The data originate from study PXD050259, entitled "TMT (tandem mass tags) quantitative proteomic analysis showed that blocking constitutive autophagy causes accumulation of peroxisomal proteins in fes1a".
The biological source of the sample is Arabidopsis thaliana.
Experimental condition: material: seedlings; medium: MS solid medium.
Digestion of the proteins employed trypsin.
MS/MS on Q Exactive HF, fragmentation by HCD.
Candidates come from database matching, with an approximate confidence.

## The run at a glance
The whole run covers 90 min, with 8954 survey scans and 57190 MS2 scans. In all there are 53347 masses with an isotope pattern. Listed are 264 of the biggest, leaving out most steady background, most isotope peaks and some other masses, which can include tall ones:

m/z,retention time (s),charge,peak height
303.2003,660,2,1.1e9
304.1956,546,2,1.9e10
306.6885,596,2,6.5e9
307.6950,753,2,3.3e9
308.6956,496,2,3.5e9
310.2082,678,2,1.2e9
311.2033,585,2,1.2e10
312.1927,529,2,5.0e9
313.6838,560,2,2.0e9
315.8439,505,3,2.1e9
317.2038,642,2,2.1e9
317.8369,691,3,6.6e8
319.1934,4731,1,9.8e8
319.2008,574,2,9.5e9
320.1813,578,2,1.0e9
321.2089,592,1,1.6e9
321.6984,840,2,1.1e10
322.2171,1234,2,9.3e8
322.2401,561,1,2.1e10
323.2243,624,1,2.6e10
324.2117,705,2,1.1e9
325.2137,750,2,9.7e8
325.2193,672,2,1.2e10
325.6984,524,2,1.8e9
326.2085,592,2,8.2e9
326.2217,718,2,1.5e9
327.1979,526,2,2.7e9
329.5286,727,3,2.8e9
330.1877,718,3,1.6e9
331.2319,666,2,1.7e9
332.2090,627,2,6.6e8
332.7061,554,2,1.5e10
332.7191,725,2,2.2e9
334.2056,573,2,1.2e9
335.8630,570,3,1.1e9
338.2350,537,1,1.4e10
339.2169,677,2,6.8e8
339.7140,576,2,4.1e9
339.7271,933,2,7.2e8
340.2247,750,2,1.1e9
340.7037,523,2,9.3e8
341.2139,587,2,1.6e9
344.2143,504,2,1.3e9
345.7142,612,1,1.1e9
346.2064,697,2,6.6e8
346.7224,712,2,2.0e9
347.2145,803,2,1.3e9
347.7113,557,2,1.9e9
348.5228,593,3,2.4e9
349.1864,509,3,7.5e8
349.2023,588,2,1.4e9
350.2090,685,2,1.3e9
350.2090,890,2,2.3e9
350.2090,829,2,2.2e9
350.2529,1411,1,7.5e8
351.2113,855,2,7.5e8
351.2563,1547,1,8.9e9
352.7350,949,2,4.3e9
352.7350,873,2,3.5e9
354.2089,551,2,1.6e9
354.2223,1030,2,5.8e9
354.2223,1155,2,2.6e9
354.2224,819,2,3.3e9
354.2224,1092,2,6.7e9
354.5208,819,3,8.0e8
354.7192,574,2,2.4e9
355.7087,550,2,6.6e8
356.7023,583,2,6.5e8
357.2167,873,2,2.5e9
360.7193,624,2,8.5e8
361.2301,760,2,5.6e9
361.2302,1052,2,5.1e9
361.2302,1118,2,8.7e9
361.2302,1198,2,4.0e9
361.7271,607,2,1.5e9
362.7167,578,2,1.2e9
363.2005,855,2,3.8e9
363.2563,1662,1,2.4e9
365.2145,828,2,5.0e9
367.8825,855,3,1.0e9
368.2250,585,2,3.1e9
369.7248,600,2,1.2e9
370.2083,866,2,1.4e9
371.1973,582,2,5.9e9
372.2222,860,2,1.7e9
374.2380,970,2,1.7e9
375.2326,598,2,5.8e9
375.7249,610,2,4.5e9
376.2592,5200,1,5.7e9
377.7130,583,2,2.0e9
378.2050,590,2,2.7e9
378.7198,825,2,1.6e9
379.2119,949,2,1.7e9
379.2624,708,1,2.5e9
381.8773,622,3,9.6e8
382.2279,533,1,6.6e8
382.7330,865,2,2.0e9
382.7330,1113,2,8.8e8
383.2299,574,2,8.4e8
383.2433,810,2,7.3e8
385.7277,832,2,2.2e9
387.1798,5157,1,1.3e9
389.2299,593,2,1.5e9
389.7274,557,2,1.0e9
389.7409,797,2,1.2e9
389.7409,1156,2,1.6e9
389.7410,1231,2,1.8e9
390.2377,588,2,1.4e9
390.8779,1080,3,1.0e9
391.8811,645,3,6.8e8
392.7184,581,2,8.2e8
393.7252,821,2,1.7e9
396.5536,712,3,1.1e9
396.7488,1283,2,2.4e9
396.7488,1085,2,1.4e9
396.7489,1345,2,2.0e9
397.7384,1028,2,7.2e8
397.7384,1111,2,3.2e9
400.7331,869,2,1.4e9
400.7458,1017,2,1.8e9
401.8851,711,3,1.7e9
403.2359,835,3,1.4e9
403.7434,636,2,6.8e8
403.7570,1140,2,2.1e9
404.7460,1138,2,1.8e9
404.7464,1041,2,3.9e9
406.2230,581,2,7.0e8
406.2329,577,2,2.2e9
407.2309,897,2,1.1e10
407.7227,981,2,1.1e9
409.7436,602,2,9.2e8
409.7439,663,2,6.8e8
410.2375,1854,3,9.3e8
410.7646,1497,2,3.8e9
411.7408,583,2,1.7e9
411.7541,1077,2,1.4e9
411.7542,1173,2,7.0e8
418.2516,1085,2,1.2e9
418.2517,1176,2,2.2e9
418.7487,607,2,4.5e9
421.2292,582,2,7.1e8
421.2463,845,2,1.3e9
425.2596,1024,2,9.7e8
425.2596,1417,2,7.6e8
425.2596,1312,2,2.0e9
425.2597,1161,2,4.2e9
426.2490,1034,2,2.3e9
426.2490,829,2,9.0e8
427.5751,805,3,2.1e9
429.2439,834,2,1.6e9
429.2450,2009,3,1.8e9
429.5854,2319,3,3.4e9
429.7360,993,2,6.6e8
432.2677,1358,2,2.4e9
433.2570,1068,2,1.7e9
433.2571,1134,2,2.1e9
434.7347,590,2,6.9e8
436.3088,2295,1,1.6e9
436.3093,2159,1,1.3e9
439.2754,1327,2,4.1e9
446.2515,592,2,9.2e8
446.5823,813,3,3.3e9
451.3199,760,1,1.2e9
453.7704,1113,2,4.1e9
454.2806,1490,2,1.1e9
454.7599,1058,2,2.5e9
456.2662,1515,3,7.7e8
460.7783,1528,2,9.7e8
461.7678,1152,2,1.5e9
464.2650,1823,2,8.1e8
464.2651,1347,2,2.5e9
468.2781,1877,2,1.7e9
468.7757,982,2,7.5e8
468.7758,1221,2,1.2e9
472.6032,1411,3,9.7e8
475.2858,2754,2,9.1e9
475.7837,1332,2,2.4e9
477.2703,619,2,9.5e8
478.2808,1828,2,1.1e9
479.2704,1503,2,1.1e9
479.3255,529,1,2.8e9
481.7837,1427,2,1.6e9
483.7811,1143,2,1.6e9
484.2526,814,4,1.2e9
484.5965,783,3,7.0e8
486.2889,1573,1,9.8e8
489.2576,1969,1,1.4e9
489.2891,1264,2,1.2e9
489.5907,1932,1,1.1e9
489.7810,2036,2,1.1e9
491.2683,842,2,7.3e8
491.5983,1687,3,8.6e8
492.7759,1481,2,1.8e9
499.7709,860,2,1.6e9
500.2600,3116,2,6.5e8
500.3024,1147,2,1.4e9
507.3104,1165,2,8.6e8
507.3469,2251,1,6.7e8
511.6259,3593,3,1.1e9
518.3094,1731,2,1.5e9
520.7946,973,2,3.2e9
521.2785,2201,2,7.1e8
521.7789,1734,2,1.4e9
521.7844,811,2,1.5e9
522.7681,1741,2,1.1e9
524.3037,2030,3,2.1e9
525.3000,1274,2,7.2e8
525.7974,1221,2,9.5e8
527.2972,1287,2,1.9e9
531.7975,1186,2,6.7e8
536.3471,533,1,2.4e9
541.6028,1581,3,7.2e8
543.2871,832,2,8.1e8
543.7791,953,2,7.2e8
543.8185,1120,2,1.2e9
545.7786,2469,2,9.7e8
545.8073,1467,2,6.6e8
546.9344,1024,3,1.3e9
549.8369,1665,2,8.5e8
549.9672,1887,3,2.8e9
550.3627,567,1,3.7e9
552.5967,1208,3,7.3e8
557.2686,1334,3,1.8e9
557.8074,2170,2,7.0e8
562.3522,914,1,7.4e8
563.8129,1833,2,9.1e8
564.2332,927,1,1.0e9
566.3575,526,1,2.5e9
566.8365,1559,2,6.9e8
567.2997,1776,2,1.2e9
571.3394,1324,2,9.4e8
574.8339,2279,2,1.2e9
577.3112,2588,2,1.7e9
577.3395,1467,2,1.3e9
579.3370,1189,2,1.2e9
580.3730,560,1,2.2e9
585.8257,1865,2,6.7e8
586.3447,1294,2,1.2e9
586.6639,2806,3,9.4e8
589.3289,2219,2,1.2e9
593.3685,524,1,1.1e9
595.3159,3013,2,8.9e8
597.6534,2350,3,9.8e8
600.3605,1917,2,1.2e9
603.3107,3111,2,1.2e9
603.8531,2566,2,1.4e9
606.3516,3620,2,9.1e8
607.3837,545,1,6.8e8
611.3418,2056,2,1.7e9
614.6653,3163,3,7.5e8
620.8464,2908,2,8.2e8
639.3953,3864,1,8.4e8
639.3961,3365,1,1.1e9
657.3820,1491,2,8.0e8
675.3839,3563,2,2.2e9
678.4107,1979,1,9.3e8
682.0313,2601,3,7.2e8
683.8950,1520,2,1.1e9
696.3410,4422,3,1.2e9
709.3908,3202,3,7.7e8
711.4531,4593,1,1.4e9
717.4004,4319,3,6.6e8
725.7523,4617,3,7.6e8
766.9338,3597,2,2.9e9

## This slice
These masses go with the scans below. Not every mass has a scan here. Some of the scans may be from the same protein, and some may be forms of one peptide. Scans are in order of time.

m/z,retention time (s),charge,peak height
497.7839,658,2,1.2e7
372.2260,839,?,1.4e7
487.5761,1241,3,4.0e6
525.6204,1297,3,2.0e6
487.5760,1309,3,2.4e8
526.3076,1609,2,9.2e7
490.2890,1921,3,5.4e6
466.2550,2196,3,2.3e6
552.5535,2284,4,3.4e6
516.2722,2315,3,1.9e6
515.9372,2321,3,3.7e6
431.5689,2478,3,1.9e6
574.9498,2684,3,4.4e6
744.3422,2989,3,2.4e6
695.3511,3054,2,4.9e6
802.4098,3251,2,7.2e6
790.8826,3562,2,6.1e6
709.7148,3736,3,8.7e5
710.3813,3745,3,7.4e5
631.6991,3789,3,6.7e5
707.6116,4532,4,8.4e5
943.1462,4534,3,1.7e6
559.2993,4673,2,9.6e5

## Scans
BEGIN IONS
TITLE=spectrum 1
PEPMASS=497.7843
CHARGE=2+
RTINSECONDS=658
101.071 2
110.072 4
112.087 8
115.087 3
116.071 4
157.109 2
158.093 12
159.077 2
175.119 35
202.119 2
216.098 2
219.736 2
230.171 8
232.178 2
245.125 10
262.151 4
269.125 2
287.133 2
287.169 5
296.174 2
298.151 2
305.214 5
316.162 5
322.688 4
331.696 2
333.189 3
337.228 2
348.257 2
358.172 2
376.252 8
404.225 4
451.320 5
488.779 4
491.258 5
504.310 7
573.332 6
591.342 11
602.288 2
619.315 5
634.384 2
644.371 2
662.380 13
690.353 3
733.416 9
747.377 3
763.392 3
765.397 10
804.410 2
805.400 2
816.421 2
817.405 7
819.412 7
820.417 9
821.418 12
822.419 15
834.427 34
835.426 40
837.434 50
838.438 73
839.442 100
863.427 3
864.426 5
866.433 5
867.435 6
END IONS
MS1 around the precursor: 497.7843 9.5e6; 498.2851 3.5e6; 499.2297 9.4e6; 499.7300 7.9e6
Fragment ions: immonium Q at 101.071, immonium R-NH3 at 112.087, y1-H2O at 157.109, y1-NH3 at 158.093, y1 at 175.119, y2-NH3 at 245.125, y2 at 262.151, int QSA-H2O at 269.125, int QSA at 287.133, intact tag at 305.214, y3-NH3 at 316.162, y3 at 333.189, a1 at 348.257, int QSAA at 358.172, b1 at 376.252, y4 at 404.225, parent-H2O(2+) at 488.779, y5 at 491.258, b2 at 504.310, b3-H2O at 573.332, b3 at 591.342, y6-NH3 at 602.288, y6 at 619.315, a4 at 634.384, b4-H2O at 644.371, b4 at 662.380, b5 at 733.416
Best match: (tmtpro)-AQSAASR
ID confidence: 99%
Protein: Glutathione S-transferase U16 (GSTU16, Q9XIF8)

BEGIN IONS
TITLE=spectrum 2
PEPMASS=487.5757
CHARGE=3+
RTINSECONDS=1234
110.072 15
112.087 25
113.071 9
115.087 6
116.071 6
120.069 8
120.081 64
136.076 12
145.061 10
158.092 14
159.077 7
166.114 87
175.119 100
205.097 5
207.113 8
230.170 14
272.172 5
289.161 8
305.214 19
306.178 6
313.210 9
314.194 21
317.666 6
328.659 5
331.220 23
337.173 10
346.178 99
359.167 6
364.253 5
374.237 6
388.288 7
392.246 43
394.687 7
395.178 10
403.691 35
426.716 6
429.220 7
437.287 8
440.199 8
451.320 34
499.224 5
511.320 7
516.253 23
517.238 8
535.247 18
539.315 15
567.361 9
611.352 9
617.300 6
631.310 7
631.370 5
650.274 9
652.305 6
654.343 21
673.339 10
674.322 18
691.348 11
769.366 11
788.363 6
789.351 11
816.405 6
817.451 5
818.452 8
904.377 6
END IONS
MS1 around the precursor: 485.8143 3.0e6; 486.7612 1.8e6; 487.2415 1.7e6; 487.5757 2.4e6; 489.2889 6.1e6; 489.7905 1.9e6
Fragment ions: immonium R-NH3 at 112.087, immonium F at 120.081, y1-NH3 at 158.092, int GT at 159.077, y2(2+) at 166.114, y1 at 175.119, intact tag at 305.214, y2-H2O at 313.210, y2-NH3 at 314.194, y5(2+) at 317.666, y2 at 331.220, y6-H2O(2+) at 337.173, y6(2+) at 346.178, int SDR at 359.167, a1 at 364.253, b1 at 392.246, y7-H2O(2+) at 394.687, y7-NH3(2+) at 395.178, y7(2+) at 403.691, y3-NH3 at 429.220, a2 at 511.320, y4-NH3 at 516.253, b2 at 539.315, y5-NH3 at 617.300, b3 at 654.343, y6-H2O at 673.339, y6-NH3 at 674.322, y6 at 691.348, b4 at 769.366, y7-H2O at 788.363, y7-NH3 at 789.351, y8-NH3 at 904.377
Best match: (tmtpro)-SFDDGTSDRR selected as M+1
ID confidence: 99%
Protein: Large ribosomal subunit protein eL27y (RPL27B, Q8LCL3)

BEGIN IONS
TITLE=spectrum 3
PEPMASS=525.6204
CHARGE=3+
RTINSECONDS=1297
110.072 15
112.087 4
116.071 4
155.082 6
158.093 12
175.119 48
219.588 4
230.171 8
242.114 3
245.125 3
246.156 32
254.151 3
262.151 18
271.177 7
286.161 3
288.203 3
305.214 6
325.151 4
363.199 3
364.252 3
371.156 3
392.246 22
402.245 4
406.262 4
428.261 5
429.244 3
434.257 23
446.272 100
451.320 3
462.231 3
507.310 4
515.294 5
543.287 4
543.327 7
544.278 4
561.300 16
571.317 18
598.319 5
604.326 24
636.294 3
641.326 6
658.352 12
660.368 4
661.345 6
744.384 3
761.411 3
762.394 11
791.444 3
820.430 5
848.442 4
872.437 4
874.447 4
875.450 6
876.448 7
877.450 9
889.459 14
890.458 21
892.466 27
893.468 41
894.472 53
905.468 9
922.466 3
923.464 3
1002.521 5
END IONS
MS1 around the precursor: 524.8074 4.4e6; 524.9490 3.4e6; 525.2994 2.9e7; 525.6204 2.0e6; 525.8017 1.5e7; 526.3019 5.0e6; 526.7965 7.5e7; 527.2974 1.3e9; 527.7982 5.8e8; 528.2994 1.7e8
Fragment ions: immonium H at 110.072, immonium R-NH3 at 112.087, y1-NH3 at 158.093, y1 at 175.119, int PGS at 242.114, y2 at 246.156, b2(2+) at 286.161, intact tag at 305.214, b4(2+) at 363.199, a1 at 406.262, b1 at 434.257, y4 at 462.231, y5-H2O at 543.287, y5-NH3 at 544.278, y5 at 561.300, b2 at 571.317, y6 at 660.368, y7-NH3 at 744.384, y7 at 761.411, y8 at 848.442, y9 at 905.468, y10 at 1002.521
Best match: (tmtpro)-EHPGSTVVTDAR selected as M+2
ID confidence: 99%
Protein: phosphoglucomutase (alpha-D-glucose-1,6-bisphosphate-dependent) (AT9943_LOCUS5174, A0A7G2E3S3)

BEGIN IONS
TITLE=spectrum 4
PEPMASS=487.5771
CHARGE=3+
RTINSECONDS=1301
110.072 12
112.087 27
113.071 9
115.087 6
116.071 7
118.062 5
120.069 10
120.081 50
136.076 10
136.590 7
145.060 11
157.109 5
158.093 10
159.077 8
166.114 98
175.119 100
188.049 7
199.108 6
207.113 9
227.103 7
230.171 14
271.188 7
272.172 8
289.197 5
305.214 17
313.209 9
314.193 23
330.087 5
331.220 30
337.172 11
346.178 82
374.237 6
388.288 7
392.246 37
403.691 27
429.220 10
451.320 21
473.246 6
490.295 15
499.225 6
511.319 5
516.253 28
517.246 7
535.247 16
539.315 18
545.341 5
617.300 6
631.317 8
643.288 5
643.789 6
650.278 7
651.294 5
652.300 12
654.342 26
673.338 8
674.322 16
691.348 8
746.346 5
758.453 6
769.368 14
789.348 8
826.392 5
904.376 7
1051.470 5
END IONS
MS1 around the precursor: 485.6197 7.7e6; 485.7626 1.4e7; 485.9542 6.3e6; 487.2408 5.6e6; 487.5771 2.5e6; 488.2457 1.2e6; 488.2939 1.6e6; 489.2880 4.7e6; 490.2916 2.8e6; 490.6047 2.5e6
Fragment ions: immonium R-NH3 at 112.087, immonium F at 120.081, y1-H2O at 157.109, y1-NH3 at 158.093, int GT at 159.077, y2(2+) at 166.114, y1 at 175.119, intact tag at 305.214, y2-H2O at 313.209, y2-NH3 at 314.193, y2 at 331.220, y6-H2O(2+) at 337.172, y6(2+) at 346.178, b1 at 392.246, y7(2+) at 403.691, y3-NH3 at 429.220, a2 at 511.319, y4-NH3 at 516.253, b2 at 539.315, y5-NH3 at 617.300, b3 at 654.342, y6-H2O at 673.338, y6-NH3 at 674.322, y6 at 691.348, b4 at 769.368, y7-NH3 at 789.348, b5 at 826.392, y8-NH3 at 904.376
Best match: (tmtpro)-SFDDGTSDRR selected as M+1
ID confidence: 99%
Protein: Large ribosomal subunit protein eL27y (RPL27B, Q8LCL3)

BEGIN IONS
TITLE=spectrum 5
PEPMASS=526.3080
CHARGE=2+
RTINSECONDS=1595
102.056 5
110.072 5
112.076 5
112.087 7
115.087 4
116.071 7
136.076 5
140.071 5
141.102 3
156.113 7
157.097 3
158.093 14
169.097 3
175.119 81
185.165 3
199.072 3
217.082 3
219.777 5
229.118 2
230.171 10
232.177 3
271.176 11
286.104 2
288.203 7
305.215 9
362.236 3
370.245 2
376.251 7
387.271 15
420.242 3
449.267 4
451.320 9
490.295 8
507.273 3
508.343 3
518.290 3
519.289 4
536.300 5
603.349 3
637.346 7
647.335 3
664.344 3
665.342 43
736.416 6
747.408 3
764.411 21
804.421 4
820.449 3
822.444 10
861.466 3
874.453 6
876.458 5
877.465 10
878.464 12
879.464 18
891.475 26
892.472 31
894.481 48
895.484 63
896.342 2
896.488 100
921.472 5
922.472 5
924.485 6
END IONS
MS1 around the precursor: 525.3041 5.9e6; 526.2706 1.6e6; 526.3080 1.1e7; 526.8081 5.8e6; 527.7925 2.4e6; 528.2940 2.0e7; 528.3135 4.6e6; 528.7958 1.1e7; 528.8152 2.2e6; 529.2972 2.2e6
Fragment ions: immonium E at 102.056, immonium R-NH3 at 112.087, y1-NH3 at 158.093, y1 at 175.119, y2-NH3 at 271.176, y2 at 288.203, intact tag at 305.215, b1 at 362.236, y3-NH3 at 370.245, y3 at 387.271, b2 at 449.267, b3-H2O at 518.290, b3 at 536.300, y5 at 603.349, a4 at 637.346, b4-H2O at 647.335, b4 at 665.342, a5 at 736.416, b5 at 764.411
Best match: (tmtpro)-GSSEVLR
ID confidence: 99%
Protein: Xylulose kinase 2 (XK2, Q949W8)

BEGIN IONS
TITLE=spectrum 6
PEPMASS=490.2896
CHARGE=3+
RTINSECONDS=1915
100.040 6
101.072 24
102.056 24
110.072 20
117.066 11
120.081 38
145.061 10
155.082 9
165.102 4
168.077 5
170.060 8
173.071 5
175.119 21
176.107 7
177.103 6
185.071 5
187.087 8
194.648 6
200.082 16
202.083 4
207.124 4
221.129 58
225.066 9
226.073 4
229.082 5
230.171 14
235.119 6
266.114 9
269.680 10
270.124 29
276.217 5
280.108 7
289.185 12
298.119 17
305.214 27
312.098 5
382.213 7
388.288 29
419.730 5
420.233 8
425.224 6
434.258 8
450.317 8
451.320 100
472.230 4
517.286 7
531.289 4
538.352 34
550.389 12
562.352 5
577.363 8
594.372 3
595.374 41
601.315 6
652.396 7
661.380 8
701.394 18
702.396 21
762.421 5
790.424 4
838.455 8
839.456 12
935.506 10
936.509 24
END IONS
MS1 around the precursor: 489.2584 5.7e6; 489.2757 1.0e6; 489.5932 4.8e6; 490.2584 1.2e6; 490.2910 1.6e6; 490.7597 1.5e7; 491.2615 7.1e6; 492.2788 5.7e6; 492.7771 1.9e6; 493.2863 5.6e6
Fragment ions: b1 at 100.040, immonium E at 102.056, b2 at 229.082, intact tag at 305.214, y1 at 451.320, y2 at 550.389, b3 at 661.380, b4 at 790.424
Best match: (ac)-GEK(tmtpro)EEVK(tmtpro)
ID confidence: 80%
Lower-ranked matches: something else (20%)
Protein: Glutathione S-transferase U16 (GSTU16, Q9XIF8), if the peptide is right

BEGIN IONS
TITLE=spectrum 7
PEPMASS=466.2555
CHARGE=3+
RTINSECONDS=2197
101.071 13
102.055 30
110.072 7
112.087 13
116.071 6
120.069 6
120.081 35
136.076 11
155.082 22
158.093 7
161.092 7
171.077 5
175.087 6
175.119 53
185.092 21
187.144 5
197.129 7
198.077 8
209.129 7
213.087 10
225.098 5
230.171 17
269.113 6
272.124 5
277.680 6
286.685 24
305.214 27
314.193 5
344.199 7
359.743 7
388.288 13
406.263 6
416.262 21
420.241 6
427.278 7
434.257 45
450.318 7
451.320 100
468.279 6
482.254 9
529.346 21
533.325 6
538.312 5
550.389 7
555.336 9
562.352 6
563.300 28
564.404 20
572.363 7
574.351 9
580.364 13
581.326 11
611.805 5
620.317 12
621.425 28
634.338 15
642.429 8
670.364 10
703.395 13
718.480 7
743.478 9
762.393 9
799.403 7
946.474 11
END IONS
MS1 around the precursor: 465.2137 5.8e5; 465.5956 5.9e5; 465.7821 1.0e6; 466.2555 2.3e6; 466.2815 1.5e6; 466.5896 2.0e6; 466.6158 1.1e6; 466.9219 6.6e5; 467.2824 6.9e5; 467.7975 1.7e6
Fragment ions: immonium Q at 101.071, immonium E at 102.055, immonium R-NH3 at 112.087, immonium F at 120.081, y1-NH3 at 158.093, y1 at 175.119, y4(2+) at 286.685, intact tag at 305.214, y2-NH3 at 314.193, y5(2+) at 344.199, a1 at 406.263, y3-NH3 at 427.278, b1 at 434.257, y7(2+) at 482.254, y4-NH3 at 555.336, y4 at 572.363, b2 at 581.326, y5-NH3 at 670.364, y6-NH3 at 799.403, y7-NH3 at 946.474
Best match: (tmtpro)-EFEDQIRR
ID confidence: 99%
Protein: Cell cycle control crn (Crooked neck) protein-like (Q8GTX9)

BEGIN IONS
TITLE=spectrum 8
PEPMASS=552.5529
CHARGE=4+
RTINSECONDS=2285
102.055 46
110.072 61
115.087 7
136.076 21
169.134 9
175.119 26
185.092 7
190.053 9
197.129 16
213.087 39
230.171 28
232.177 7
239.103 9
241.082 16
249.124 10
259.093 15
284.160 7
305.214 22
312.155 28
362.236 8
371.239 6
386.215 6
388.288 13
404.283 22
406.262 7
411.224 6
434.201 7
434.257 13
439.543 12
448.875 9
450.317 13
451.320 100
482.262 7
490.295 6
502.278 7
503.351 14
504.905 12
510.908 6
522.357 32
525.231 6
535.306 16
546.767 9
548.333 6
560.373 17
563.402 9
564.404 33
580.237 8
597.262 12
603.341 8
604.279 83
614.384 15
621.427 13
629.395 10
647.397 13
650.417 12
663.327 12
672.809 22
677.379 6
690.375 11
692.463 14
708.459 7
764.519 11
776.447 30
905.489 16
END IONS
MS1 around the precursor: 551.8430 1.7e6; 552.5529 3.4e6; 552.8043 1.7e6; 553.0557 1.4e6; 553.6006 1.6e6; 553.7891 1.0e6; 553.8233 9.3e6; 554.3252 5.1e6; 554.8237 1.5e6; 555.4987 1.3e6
Fragment ions: immonium E at 102.055, immonium H at 110.072, intact tag at 305.214, a1 at 406.262, b1 at 434.257, b9(3+) at 448.875, y1 at 451.320, b11(3+) at 510.908, a2 at 535.306, b7(2+) at 546.767, y2 at 564.404, b8(2+) at 604.279, b9(2+) at 672.809, y4 at 764.519
Best match: (tmtpro)-EESRGNDDHVSIIK(tmtpro)
ID confidence: 99%
Protein: 14-3-3-like protein GF14 nu (GRF7, Q96300)

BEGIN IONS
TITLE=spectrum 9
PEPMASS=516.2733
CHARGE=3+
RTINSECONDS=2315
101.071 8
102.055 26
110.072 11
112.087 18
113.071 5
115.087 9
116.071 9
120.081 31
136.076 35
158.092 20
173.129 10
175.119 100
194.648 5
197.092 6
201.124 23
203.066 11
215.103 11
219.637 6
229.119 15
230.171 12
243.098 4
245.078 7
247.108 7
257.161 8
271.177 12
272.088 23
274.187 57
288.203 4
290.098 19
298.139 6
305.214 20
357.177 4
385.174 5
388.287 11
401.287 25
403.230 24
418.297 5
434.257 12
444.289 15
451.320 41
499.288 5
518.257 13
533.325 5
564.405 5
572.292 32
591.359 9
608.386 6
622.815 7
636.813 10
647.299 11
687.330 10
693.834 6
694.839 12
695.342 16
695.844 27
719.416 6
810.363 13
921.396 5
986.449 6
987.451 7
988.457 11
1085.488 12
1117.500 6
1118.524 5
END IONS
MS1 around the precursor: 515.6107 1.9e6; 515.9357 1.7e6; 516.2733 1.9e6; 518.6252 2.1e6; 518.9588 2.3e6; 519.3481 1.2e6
Fragment ions: immonium Q at 101.071, immonium E at 102.055, immonium R-NH3 at 112.087, immonium F at 120.081, immonium Y at 136.076, y1-NH3 at 158.092, y1 at 175.119, int EV-CO at 201.124, int EV at 229.119, int ED at 245.078, y2-NH3 at 257.161, y2 at 274.187, intact tag at 305.214, y3 at 403.230, y4 at 518.257, b6(2+) at 572.292, b2-NH3 at 591.359, b2 at 608.386, b7(2+) at 636.813, y5 at 647.299, b3-NH3 at 719.416, y6 at 810.363, y7-NH3 at 921.396, y8 at 1085.488
Best match: (tmtpro)-RFQYEDEVR selected as M+1
ID confidence: 99%
Protein: Cell cycle control crn (Crooked neck) protein-like (Q8GTX9)

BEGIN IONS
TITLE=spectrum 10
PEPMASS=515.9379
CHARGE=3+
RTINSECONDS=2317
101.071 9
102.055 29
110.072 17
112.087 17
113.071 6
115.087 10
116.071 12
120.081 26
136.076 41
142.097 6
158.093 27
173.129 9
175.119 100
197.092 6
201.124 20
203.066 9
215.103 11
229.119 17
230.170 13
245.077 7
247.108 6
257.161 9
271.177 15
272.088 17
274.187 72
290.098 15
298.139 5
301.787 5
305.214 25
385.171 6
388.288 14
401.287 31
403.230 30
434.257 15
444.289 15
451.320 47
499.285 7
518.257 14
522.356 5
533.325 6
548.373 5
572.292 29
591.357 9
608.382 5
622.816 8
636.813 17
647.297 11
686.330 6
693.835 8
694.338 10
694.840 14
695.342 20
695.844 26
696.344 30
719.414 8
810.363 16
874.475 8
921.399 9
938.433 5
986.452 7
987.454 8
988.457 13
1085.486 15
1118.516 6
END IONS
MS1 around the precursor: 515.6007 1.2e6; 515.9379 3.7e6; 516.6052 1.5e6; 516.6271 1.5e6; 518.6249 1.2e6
Fragment ions: immonium Q at 101.071, immonium E at 102.055, immonium R-NH3 at 112.087, immonium F at 120.081, immonium Y at 136.076, y1-NH3 at 158.093, y1 at 175.119, int EV-CO at 201.124, int EV at 229.119, int ED at 245.077, y2-NH3 at 257.161, y2 at 274.187, intact tag at 305.214, y3 at 403.230, y4 at 518.257, b6(2+) at 572.292, b2-NH3 at 591.357, b2 at 608.382, b7(2+) at 636.813, y5 at 647.297, b3-NH3 at 719.414, y6 at 810.363, y7-NH3 at 921.399, y8 at 1085.486
Best match: (tmtpro)-RFQYEDEVR
ID confidence: 99%
Protein: Cell cycle control crn (Crooked neck) protein-like (Q8GTX9)

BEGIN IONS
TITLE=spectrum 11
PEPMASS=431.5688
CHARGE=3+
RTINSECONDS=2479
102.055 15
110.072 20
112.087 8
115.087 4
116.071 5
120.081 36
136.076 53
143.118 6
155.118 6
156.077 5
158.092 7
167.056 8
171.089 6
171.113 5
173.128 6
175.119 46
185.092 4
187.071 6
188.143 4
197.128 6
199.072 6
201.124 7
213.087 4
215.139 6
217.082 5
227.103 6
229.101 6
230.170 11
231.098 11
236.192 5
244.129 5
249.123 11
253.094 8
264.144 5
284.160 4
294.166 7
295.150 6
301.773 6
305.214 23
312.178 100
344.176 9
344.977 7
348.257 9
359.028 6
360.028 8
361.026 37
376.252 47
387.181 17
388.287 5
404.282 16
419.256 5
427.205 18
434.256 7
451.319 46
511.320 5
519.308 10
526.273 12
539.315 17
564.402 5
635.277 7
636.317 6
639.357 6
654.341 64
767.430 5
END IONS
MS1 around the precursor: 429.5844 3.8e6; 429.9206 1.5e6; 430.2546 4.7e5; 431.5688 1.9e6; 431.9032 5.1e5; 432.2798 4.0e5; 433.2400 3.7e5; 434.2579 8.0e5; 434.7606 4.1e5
Fragment ions: immonium H at 110.072, immonium R-NH3 at 112.087, immonium Y at 136.076, y1-NH3 at 158.092, y1 at 175.119, int DH at 253.094, y2-H2O at 294.166, y2-NH3 at 295.150, intact tag at 305.214, y2 at 312.178, a1 at 348.257, b1 at 376.252, y3 at 427.205, a2 at 511.320, y4 at 526.273, b2 at 539.315, y5 at 639.357, b3 at 654.341, b4 at 767.430
Best match: (tmtpro)-AYDLVDHR
ID confidence: 99%
Protein: Serine/threonine-protein kinase TOUSLED (TOUSLED, Q39238)

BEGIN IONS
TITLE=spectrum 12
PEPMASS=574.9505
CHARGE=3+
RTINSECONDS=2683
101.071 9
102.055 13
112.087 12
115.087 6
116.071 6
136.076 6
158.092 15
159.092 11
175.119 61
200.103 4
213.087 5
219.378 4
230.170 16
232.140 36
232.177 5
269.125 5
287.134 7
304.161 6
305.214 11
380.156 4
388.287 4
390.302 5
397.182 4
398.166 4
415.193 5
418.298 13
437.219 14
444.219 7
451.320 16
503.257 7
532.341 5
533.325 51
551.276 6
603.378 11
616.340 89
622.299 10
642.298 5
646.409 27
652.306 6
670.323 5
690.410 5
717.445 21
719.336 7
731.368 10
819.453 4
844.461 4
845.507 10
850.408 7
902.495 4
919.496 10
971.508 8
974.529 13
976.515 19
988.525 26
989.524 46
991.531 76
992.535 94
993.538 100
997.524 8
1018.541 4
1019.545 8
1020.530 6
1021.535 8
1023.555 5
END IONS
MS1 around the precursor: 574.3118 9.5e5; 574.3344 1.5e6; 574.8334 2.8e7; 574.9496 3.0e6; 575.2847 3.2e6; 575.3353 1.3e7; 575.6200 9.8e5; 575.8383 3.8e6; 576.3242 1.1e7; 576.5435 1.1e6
Fragment ions: immonium R-NH3 at 112.087, y1-NH3 at 158.092, immonium W at 159.092, y1 at 175.119, y2 at 232.140, intact tag at 305.214, y7(2+) at 437.219, y4 at 444.219, y9(2+) at 551.276, b3 at 622.299, y11(2+) at 652.306, y6-NH3 at 670.323, b5 at 850.408
Best match: (tmtpro)-DSDLDWSRPDGR
ID confidence: 85%
Lower-ranked matches: something else (15%)
Protein: Exosome complex component RRP41-like (RRP41L, A2RVK7)

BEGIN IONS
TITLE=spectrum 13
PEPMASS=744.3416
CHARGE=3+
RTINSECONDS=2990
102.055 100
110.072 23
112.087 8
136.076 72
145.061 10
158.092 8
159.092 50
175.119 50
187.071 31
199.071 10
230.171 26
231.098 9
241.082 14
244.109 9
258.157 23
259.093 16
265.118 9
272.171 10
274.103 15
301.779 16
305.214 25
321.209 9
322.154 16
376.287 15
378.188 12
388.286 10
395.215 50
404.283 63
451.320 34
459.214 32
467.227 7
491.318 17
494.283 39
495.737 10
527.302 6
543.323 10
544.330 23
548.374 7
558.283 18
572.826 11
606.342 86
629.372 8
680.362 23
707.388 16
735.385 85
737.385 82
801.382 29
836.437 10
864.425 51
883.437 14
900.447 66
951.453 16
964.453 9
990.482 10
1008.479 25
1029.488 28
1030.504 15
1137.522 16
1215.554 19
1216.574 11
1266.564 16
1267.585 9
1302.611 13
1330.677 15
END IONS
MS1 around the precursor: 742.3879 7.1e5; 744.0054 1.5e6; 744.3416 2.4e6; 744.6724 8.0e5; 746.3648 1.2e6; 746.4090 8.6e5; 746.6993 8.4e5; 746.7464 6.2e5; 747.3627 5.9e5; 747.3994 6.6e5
Fragment ions: immonium E at 102.055, immonium H at 110.072, immonium R-NH3 at 112.087, immonium Y at 136.076, int SG at 145.061, y1-NH3 at 158.092, immonium W at 159.092, y1 at 175.119, int GE at 187.071, int EE-CO at 231.098, int EE-H2O at 241.082, int GW at 244.109, y2-CH4SO at 258.157, int EE at 259.093, int ESG at 274.103, intact tag at 305.214, y2 at 322.154, a1 at 376.287, y3-CH4SO at 395.215, b1 at 404.283, y3 at 459.214, b2 at 491.318, y4-CH4SO at 494.283, y4 at 558.283, b3 at 606.342, y5-CH4SO at 680.362, a4 at 707.388, b4 at 735.385, y6-CH4SO at 737.385, y6 at 801.382, a5 at 836.437, b5 at 864.425, y7-CH4SO at 900.447, b6 at 951.453, y7 at 964.453, b7 at 1008.479, y8-CH4SO at 1029.488, b8 at 1137.522, y10-CH4SO at 1215.554, b9 at 1266.564
Best match: (tmtpro)-VSDEESGEEYGWVHM(ox)R selected as M+1
ID confidence: 99%
Protein: phosphoglucomutase (alpha-D-glucose-1,6-bisphosphate-dependent) (AT9943_LOCUS5174, A0A7G2E3S3)

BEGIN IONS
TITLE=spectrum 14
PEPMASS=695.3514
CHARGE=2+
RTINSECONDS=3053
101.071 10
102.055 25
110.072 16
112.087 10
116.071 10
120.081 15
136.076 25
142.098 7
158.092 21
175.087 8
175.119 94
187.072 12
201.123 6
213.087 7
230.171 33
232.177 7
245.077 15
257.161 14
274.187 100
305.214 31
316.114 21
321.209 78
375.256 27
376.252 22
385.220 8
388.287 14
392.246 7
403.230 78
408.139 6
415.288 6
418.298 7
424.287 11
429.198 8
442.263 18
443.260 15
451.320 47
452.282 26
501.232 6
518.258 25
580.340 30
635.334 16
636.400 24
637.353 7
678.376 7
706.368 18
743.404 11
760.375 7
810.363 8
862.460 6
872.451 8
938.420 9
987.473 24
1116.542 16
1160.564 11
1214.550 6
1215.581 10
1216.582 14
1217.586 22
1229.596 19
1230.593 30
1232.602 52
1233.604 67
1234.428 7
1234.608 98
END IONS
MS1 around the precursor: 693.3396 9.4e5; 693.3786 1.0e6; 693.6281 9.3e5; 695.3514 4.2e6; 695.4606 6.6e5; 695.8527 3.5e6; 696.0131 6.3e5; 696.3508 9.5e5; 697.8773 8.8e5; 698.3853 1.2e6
Compared with scan 10, this peptide measures about 156.10 Da lighter. Recurring here: that scan's y1, y2, y3, y4 and y6. Shifted by that mass: that scan's b2 to 452.282 (b1 here).
Fragment ions: immonium Q at 101.071, immonium E at 102.055, immonium R-NH3 at 112.087, immonium F at 120.081, immonium Y at 136.076, y1-NH3 at 158.092, y1 at 175.119, y2-NH3 at 257.161, y2 at 274.187, intact tag at 305.214, y3-H2O at 385.220, y3 at 403.230, int YED at 408.139, a1 at 424.287, b1 at 452.282, y4-NH3 at 501.232, y4 at 518.258, b2 at 580.340, b3 at 743.404, y6 at 810.363, b4 at 872.451, y7 at 938.420, b5 at 987.473, b7 at 1215.581, b7 isotope at 1216.582
Best match: (tmtpro)-FQYEDEVR
ID confidence: 99%
Protein: Cell cycle control crn (Crooked neck) protein-like (Q8GTX9)

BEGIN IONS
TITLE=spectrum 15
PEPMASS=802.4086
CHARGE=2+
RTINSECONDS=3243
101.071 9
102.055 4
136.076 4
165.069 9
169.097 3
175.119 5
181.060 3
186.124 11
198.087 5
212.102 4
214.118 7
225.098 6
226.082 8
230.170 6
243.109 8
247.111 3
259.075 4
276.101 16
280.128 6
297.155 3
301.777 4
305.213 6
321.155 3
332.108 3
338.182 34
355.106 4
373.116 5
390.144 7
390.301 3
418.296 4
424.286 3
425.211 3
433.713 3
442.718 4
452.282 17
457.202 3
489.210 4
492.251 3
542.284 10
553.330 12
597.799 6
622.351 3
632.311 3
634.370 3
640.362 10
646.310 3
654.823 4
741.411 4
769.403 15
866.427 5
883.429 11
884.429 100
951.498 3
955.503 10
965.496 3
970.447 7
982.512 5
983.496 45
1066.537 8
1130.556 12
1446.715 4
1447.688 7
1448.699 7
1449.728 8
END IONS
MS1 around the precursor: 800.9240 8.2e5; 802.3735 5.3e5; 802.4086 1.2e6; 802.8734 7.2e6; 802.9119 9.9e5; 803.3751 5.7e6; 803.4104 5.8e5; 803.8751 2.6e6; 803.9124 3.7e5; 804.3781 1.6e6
Fragment ions: immonium E at 102.055, immonium Y at 136.076, y1 at 175.119, intact tag at 305.213, y2-NH3 at 321.155, y2 at 338.182, a1 at 390.301, b1 at 418.296, b3 at 634.370, y7 at 883.429, b6 at 951.498, y8 at 970.447
Best match: (tmtpro)-ITDSTELSDYR
ID confidence: 90%
Protein: Cell cycle control crn (Crooked neck) protein-like (Q8GTX9)
Likely also present: (tmtpro)-FTSEDVM(ox)QNVD/2 at m/z 802.87, with b2 at 553.330, b3 at 640.362, b4 at 769.403, b5 at 884.429, b6 at 983.496

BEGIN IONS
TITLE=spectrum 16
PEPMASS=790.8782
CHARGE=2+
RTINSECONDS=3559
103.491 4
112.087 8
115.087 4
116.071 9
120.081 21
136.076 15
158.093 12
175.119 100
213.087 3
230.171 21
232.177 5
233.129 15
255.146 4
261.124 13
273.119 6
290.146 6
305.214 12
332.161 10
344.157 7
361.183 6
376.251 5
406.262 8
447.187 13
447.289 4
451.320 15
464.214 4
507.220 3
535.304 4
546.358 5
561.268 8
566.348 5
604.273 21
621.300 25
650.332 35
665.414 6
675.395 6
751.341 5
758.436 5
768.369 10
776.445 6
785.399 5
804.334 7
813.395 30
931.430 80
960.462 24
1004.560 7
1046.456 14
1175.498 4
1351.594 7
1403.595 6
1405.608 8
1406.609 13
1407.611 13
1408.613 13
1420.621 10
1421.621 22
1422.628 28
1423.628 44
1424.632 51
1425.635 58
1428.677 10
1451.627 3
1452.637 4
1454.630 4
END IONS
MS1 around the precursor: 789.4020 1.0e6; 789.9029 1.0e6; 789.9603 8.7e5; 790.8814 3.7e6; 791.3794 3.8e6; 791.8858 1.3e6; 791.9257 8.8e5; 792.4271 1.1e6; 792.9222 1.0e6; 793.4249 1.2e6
Fragment ions: immonium R-NH3 at 112.087, immonium F at 120.081, immonium Y at 136.076, y1-NH3 at 158.093, y1 at 175.119, int PY-CO at 233.129, int PY at 261.124, y2-NH3 at 273.119, y2 at 290.146, intact tag at 305.214, int PYA at 332.161, y3-NH3 at 344.157, y3 at 361.183, b1 at 406.262, int PYAD at 447.187, y4-NH3 at 507.220, b2 at 535.304, y5-NH3 at 604.273, y5 at 621.300, b3 at 650.332, y6-NH3 at 751.341, y6 at 768.369, a4 at 785.399, b4 at 813.395, y7 at 931.430, b5 at 960.462, y8 at 1046.456, y9 at 1175.498
Best match: (tmtpro)-TEDYFPYADR
ID confidence: 99%
Protein: Probable alpha-mannosidase At5g13980 (At5g13980, Q8LPJ3)

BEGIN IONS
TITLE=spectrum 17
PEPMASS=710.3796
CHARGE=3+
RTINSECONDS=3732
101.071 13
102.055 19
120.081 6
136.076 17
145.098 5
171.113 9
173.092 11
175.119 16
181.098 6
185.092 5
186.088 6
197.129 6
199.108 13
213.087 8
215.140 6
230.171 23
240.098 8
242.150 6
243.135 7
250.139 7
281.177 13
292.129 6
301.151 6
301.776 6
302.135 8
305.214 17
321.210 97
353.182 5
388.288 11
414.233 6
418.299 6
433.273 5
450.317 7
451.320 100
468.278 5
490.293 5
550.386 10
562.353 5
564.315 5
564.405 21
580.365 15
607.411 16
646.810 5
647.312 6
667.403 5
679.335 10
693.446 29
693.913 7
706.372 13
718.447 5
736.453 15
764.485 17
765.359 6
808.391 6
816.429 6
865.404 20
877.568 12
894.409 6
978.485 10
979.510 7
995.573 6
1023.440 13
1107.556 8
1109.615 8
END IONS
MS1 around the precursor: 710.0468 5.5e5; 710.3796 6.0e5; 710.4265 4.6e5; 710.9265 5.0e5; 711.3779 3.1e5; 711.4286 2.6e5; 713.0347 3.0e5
Fragment ions: immonium Q at 101.071, immonium E at 102.055, intact tag at 305.214, b1 at 433.273, y1 at 451.320, y2 at 550.386, b2 at 564.315, y3 at 607.411, b3 at 679.335, y4-H2O at 718.447, y4 at 736.453, b4 at 808.391, b5 at 865.404, b6 at 978.485
Best match: (tmtpro)-QMDEGLEQGVEGVK(tmtpro) selected as M+2
ID confidence: 98%
Protein: Chloroplastic group IIB intron splicing facilitator CRS2-A, chloroplastic (CRS2A, Q9FKN4)

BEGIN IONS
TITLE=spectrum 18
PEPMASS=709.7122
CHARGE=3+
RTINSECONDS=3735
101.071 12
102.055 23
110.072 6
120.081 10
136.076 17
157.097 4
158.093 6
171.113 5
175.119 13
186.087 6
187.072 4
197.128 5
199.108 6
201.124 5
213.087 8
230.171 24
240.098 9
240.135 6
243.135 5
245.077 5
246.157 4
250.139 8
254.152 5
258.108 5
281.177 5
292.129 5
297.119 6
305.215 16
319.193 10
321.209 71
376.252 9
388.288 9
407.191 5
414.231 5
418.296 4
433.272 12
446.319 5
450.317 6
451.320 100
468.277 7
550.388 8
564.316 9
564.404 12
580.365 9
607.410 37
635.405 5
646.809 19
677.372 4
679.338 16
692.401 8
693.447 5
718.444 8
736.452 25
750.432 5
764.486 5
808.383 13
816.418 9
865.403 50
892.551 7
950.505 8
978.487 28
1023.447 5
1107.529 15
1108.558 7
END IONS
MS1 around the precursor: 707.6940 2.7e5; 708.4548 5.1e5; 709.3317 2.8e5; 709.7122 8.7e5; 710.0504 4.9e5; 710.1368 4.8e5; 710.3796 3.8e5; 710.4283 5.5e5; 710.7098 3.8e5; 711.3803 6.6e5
Fragment ions: immonium Q at 101.071, immonium E at 102.055, int GV at 157.097, int QG-CO at 158.093, int GL at 171.113, int QG at 186.087, int EG at 187.072, int EQ-H2O at 240.098, int LE at 243.135, int DE at 245.077, int EQ at 258.108, intact tag at 305.215, b1 at 433.272, y1 at 451.320, y2 at 550.388, b2 at 564.316, y3 at 607.410, b3 at 679.338, y4-H2O at 718.444, y4 at 736.452, b4 at 808.383, b5 at 865.403, b6 at 978.487, b7 at 1107.529
Best match: (tmtpro)-QMDEGLEQGVEGVK(tmtpro)
ID confidence: 99%
Protein: Chloroplastic group IIB intron splicing facilitator CRS2-A, chloroplastic (CRS2A, Q9FKN4)

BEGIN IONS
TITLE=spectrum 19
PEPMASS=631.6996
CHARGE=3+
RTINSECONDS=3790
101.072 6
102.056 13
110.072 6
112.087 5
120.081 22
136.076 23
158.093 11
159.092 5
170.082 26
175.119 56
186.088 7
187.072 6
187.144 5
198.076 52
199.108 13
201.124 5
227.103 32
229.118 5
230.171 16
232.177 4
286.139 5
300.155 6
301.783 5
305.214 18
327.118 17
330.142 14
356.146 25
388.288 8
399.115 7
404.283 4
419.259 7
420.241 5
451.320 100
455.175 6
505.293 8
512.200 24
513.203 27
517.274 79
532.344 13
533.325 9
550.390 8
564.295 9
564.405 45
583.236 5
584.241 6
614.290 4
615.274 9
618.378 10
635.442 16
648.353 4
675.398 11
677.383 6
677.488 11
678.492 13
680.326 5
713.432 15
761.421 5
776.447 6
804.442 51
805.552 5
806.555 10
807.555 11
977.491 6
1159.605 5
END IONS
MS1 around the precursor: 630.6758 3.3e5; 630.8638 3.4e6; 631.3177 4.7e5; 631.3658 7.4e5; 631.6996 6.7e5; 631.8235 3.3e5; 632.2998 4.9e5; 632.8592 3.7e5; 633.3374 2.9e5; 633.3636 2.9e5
Fragment ions: immonium E at 102.056, int ELG at 300.155, intact tag at 305.214, int EPE at 356.146, y1 at 451.320, b2 at 505.293, y2 at 564.405, b3 at 618.378, y3 at 635.442, b4 at 675.398, a5 at 776.447, b5 at 804.442
Best match: (tmtpro)-AELGEPEEVAIK(tmtpro)
ID confidence: 99%
Protein: Serine/threonine-protein kinase PRP4 homolog (PRP4KB, A0A1P8ASP4)

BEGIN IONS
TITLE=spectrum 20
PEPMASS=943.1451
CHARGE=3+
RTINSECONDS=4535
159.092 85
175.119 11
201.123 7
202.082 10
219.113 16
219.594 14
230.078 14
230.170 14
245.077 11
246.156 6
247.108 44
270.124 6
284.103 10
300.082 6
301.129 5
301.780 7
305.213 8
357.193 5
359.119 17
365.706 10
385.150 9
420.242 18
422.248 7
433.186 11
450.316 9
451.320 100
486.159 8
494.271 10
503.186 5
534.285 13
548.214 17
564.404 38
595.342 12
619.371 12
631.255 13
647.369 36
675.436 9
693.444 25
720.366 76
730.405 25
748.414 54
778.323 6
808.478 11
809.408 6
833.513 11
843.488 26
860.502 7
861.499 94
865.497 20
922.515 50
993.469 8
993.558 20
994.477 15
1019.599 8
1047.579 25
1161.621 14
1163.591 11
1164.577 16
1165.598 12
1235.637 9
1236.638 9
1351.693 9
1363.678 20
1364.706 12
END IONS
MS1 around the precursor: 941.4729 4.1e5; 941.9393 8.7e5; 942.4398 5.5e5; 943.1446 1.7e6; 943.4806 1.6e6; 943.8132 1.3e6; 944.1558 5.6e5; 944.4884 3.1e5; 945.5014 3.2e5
Fragment ions: immonium W at 159.092, int NS at 202.082, int ND at 230.078, int DE at 245.077, int WN at 301.129, intact tag at 305.213, int NDE at 359.119, b1 at 420.242, y1 at 451.320, int WNSD at 503.186, b2 at 534.285, y2 at 564.404, a3 at 619.371, b3 at 647.369, y3-H2O at 675.436, y3 at 693.444, b4-H2O at 730.405, b4 at 748.414, y4 at 808.478, b5-H2O at 843.488, b5 at 861.499, y5 at 865.497, y6 at 922.515, y7 at 993.558, b6 at 1047.579, b7 at 1161.621, b9 at 1363.678
Best match: (tmtpro)-DNLTLWNSDINDEAGGDEIK(tmtpro)
ID confidence: 99%
Protein: 14-3-3-like protein GF14 nu (GRF7, Q96300)

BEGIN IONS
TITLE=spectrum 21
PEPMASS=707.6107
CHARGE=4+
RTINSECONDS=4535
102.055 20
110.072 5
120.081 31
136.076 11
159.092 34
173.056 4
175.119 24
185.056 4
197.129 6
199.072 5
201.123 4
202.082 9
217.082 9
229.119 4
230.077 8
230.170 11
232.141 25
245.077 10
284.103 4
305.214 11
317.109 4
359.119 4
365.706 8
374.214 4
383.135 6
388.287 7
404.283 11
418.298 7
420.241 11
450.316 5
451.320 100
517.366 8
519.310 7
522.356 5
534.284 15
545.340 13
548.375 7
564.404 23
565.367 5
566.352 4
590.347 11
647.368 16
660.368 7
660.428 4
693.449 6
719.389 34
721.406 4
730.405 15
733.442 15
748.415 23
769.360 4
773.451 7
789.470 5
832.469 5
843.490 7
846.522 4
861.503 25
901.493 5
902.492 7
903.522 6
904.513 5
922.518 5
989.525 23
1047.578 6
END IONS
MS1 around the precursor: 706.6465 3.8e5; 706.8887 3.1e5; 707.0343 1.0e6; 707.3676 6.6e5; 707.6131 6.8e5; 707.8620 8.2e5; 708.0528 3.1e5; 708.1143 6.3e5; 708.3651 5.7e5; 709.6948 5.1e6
The same neutral mass as scan 20, in a different charge state and at about the same time. Shared peaks include that scan's b3, b4, b5, b6, y1, y2, y3 and y6.
Fragment ions: immonium E at 102.055, immonium W at 159.092, int GGD at 230.077, intact tag at 305.214, int NSD at 317.109, int NDE at 359.119, b1 at 420.241, y1 at 451.320, b2 at 534.284, y2 at 564.404, b3 at 647.368, y3 at 693.449, b4-H2O at 730.405, b4 at 748.415, b5-H2O at 843.490, b5 at 861.503, y6-H2O at 904.513, y6 at 922.518, b6 at 1047.578
Best match: (tmtpro)-DNLTLWNSDINDEAGGDEIK(tmtpro)
ID confidence: 99%
Protein: 14-3-3-like protein GF14 nu (GRF7, Q96300)

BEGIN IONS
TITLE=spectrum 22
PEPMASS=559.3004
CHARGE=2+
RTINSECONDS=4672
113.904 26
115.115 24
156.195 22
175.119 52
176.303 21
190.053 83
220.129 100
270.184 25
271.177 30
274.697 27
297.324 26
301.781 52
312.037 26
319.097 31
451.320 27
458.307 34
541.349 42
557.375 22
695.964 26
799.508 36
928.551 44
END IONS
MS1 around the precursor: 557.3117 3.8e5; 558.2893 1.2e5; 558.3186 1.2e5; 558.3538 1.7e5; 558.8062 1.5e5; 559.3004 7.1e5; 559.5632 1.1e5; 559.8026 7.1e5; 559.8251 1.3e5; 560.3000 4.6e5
Fragment ions: y1 at 175.119, b1 at 190.053, int LVG at 270.184, y2-NH3 at 271.177, b2 at 319.097, y4 at 458.307, y5 at 557.375, y7 at 799.508, y8 at 928.551
Best match: (ac)-M(ox)EELVGLLR
ID confidence: 99%
Protein: phosphoglucomutase (alpha-D-glucose-1,6-bisphosphate-dependent) (AT9943_LOCUS5174, A0A7G2E3S3)

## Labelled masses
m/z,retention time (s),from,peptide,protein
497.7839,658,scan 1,(tmtpro)-AQSAASR,GSTU16
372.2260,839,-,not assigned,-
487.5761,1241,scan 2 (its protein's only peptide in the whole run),(tmtpro)-SFDDGTSDRR selected as M+1,RPL27B (rests on one peptide)
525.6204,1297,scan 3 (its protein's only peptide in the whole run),(tmtpro)-EHPGSTVVTDAR selected as M+2,"phosphoglucomutase (alpha-D-glucose-1,6-bisphosphate-dependent) (A0A7G2E3S3) (rests on one peptide)"
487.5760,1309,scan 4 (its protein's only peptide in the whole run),(tmtpro)-SFDDGTSDRR selected as M+1,RPL27B (rests on one peptide)
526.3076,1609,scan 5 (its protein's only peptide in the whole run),(tmtpro)-GSSEVLR,XK2 (rests on one peptide)
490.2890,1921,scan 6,(ac)-GEK(tmtpro)EEVK(tmtpro) (uncertain),"GSTU16, if the peptide is right"
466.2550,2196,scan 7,(tmtpro)-EFEDQIRR,Cell cycle control crn (Crooked neck) protein-like (Q8GTX9)
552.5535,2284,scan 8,(tmtpro)-EESRGNDDHVSIIK(tmtpro),GRF7
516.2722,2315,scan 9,(tmtpro)-RFQYEDEVR selected as M+1,Cell cycle control crn (Crooked neck) protein-like (Q8GTX9)
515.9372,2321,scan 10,(tmtpro)-RFQYEDEVR,Cell cycle control crn (Crooked neck) protein-like (Q8GTX9)
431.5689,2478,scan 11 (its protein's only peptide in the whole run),(tmtpro)-AYDLVDHR,TOUSLED (rests on one peptide)
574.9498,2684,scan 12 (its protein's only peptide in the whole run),(tmtpro)-DSDLDWSRPDGR,RRP41L (rests on one peptide)
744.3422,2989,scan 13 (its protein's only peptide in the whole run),(tmtpro)-VSDEESGEEYGWVHM(ox)R selected as M+1,"phosphoglucomutase (alpha-D-glucose-1,6-bisphosphate-dependent) (A0A7G2E3S3) (rests on one peptide)"
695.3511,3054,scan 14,(tmtpro)-FQYEDEVR,Cell cycle control crn (Crooked neck) protein-like (Q8GTX9)
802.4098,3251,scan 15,(tmtpro)-ITDSTELSDYR,Cell cycle control crn (Crooked neck) protein-like (Q8GTX9)
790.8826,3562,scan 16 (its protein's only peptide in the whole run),(tmtpro)-TEDYFPYADR,At5g13980 (rests on one peptide)
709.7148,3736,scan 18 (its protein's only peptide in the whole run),(tmtpro)-QMDEGLEQGVEGVK(tmtpro),CRS2A (rests on one peptide)
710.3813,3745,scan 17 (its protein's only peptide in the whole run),(tmtpro)-QMDEGLEQGVEGVK(tmtpro) selected as M+2,CRS2A (rests on one peptide)
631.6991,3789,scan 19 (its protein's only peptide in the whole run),(tmtpro)-AELGEPEEVAIK(tmtpro),PRP4KB (rests on one peptide)
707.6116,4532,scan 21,(tmtpro)-DNLTLWNSDINDEAGGDEIK(tmtpro),GRF7
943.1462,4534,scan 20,(tmtpro)-DNLTLWNSDINDEAGGDEIK(tmtpro),GRF7
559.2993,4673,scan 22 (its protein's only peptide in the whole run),(ac)-M(ox)EELVGLLR,"phosphoglucomutase (alpha-D-glucose-1,6-bisphosphate-dependent) (A0A7G2E3S3) (rests on one peptide)"

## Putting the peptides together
- Scans 3, 13 and 22: 3 peptides of phosphoglucomutase (alpha-D-glucose-1,6-bisphosphate-dependent) (AT9943_LOCUS5174, A0A7G2E3S3). These scans cover residues 1-9, 535-546 and 714-729 of its 783 residues.
- Scans 7, 9, 10, 14 and 15: 4 peptides of Cell cycle control crn (Crooked neck) protein-like (Q8GTX9). These scans cover residues 64-74, 80-87 and 327-335 of its 705 residues.
- Scans 8, 20 and 21: 2 peptides of 14-3-3-like protein GF14 nu (GRF7, Q96300). These scans cover residues 73-86 and 229-248 of its 265 residues.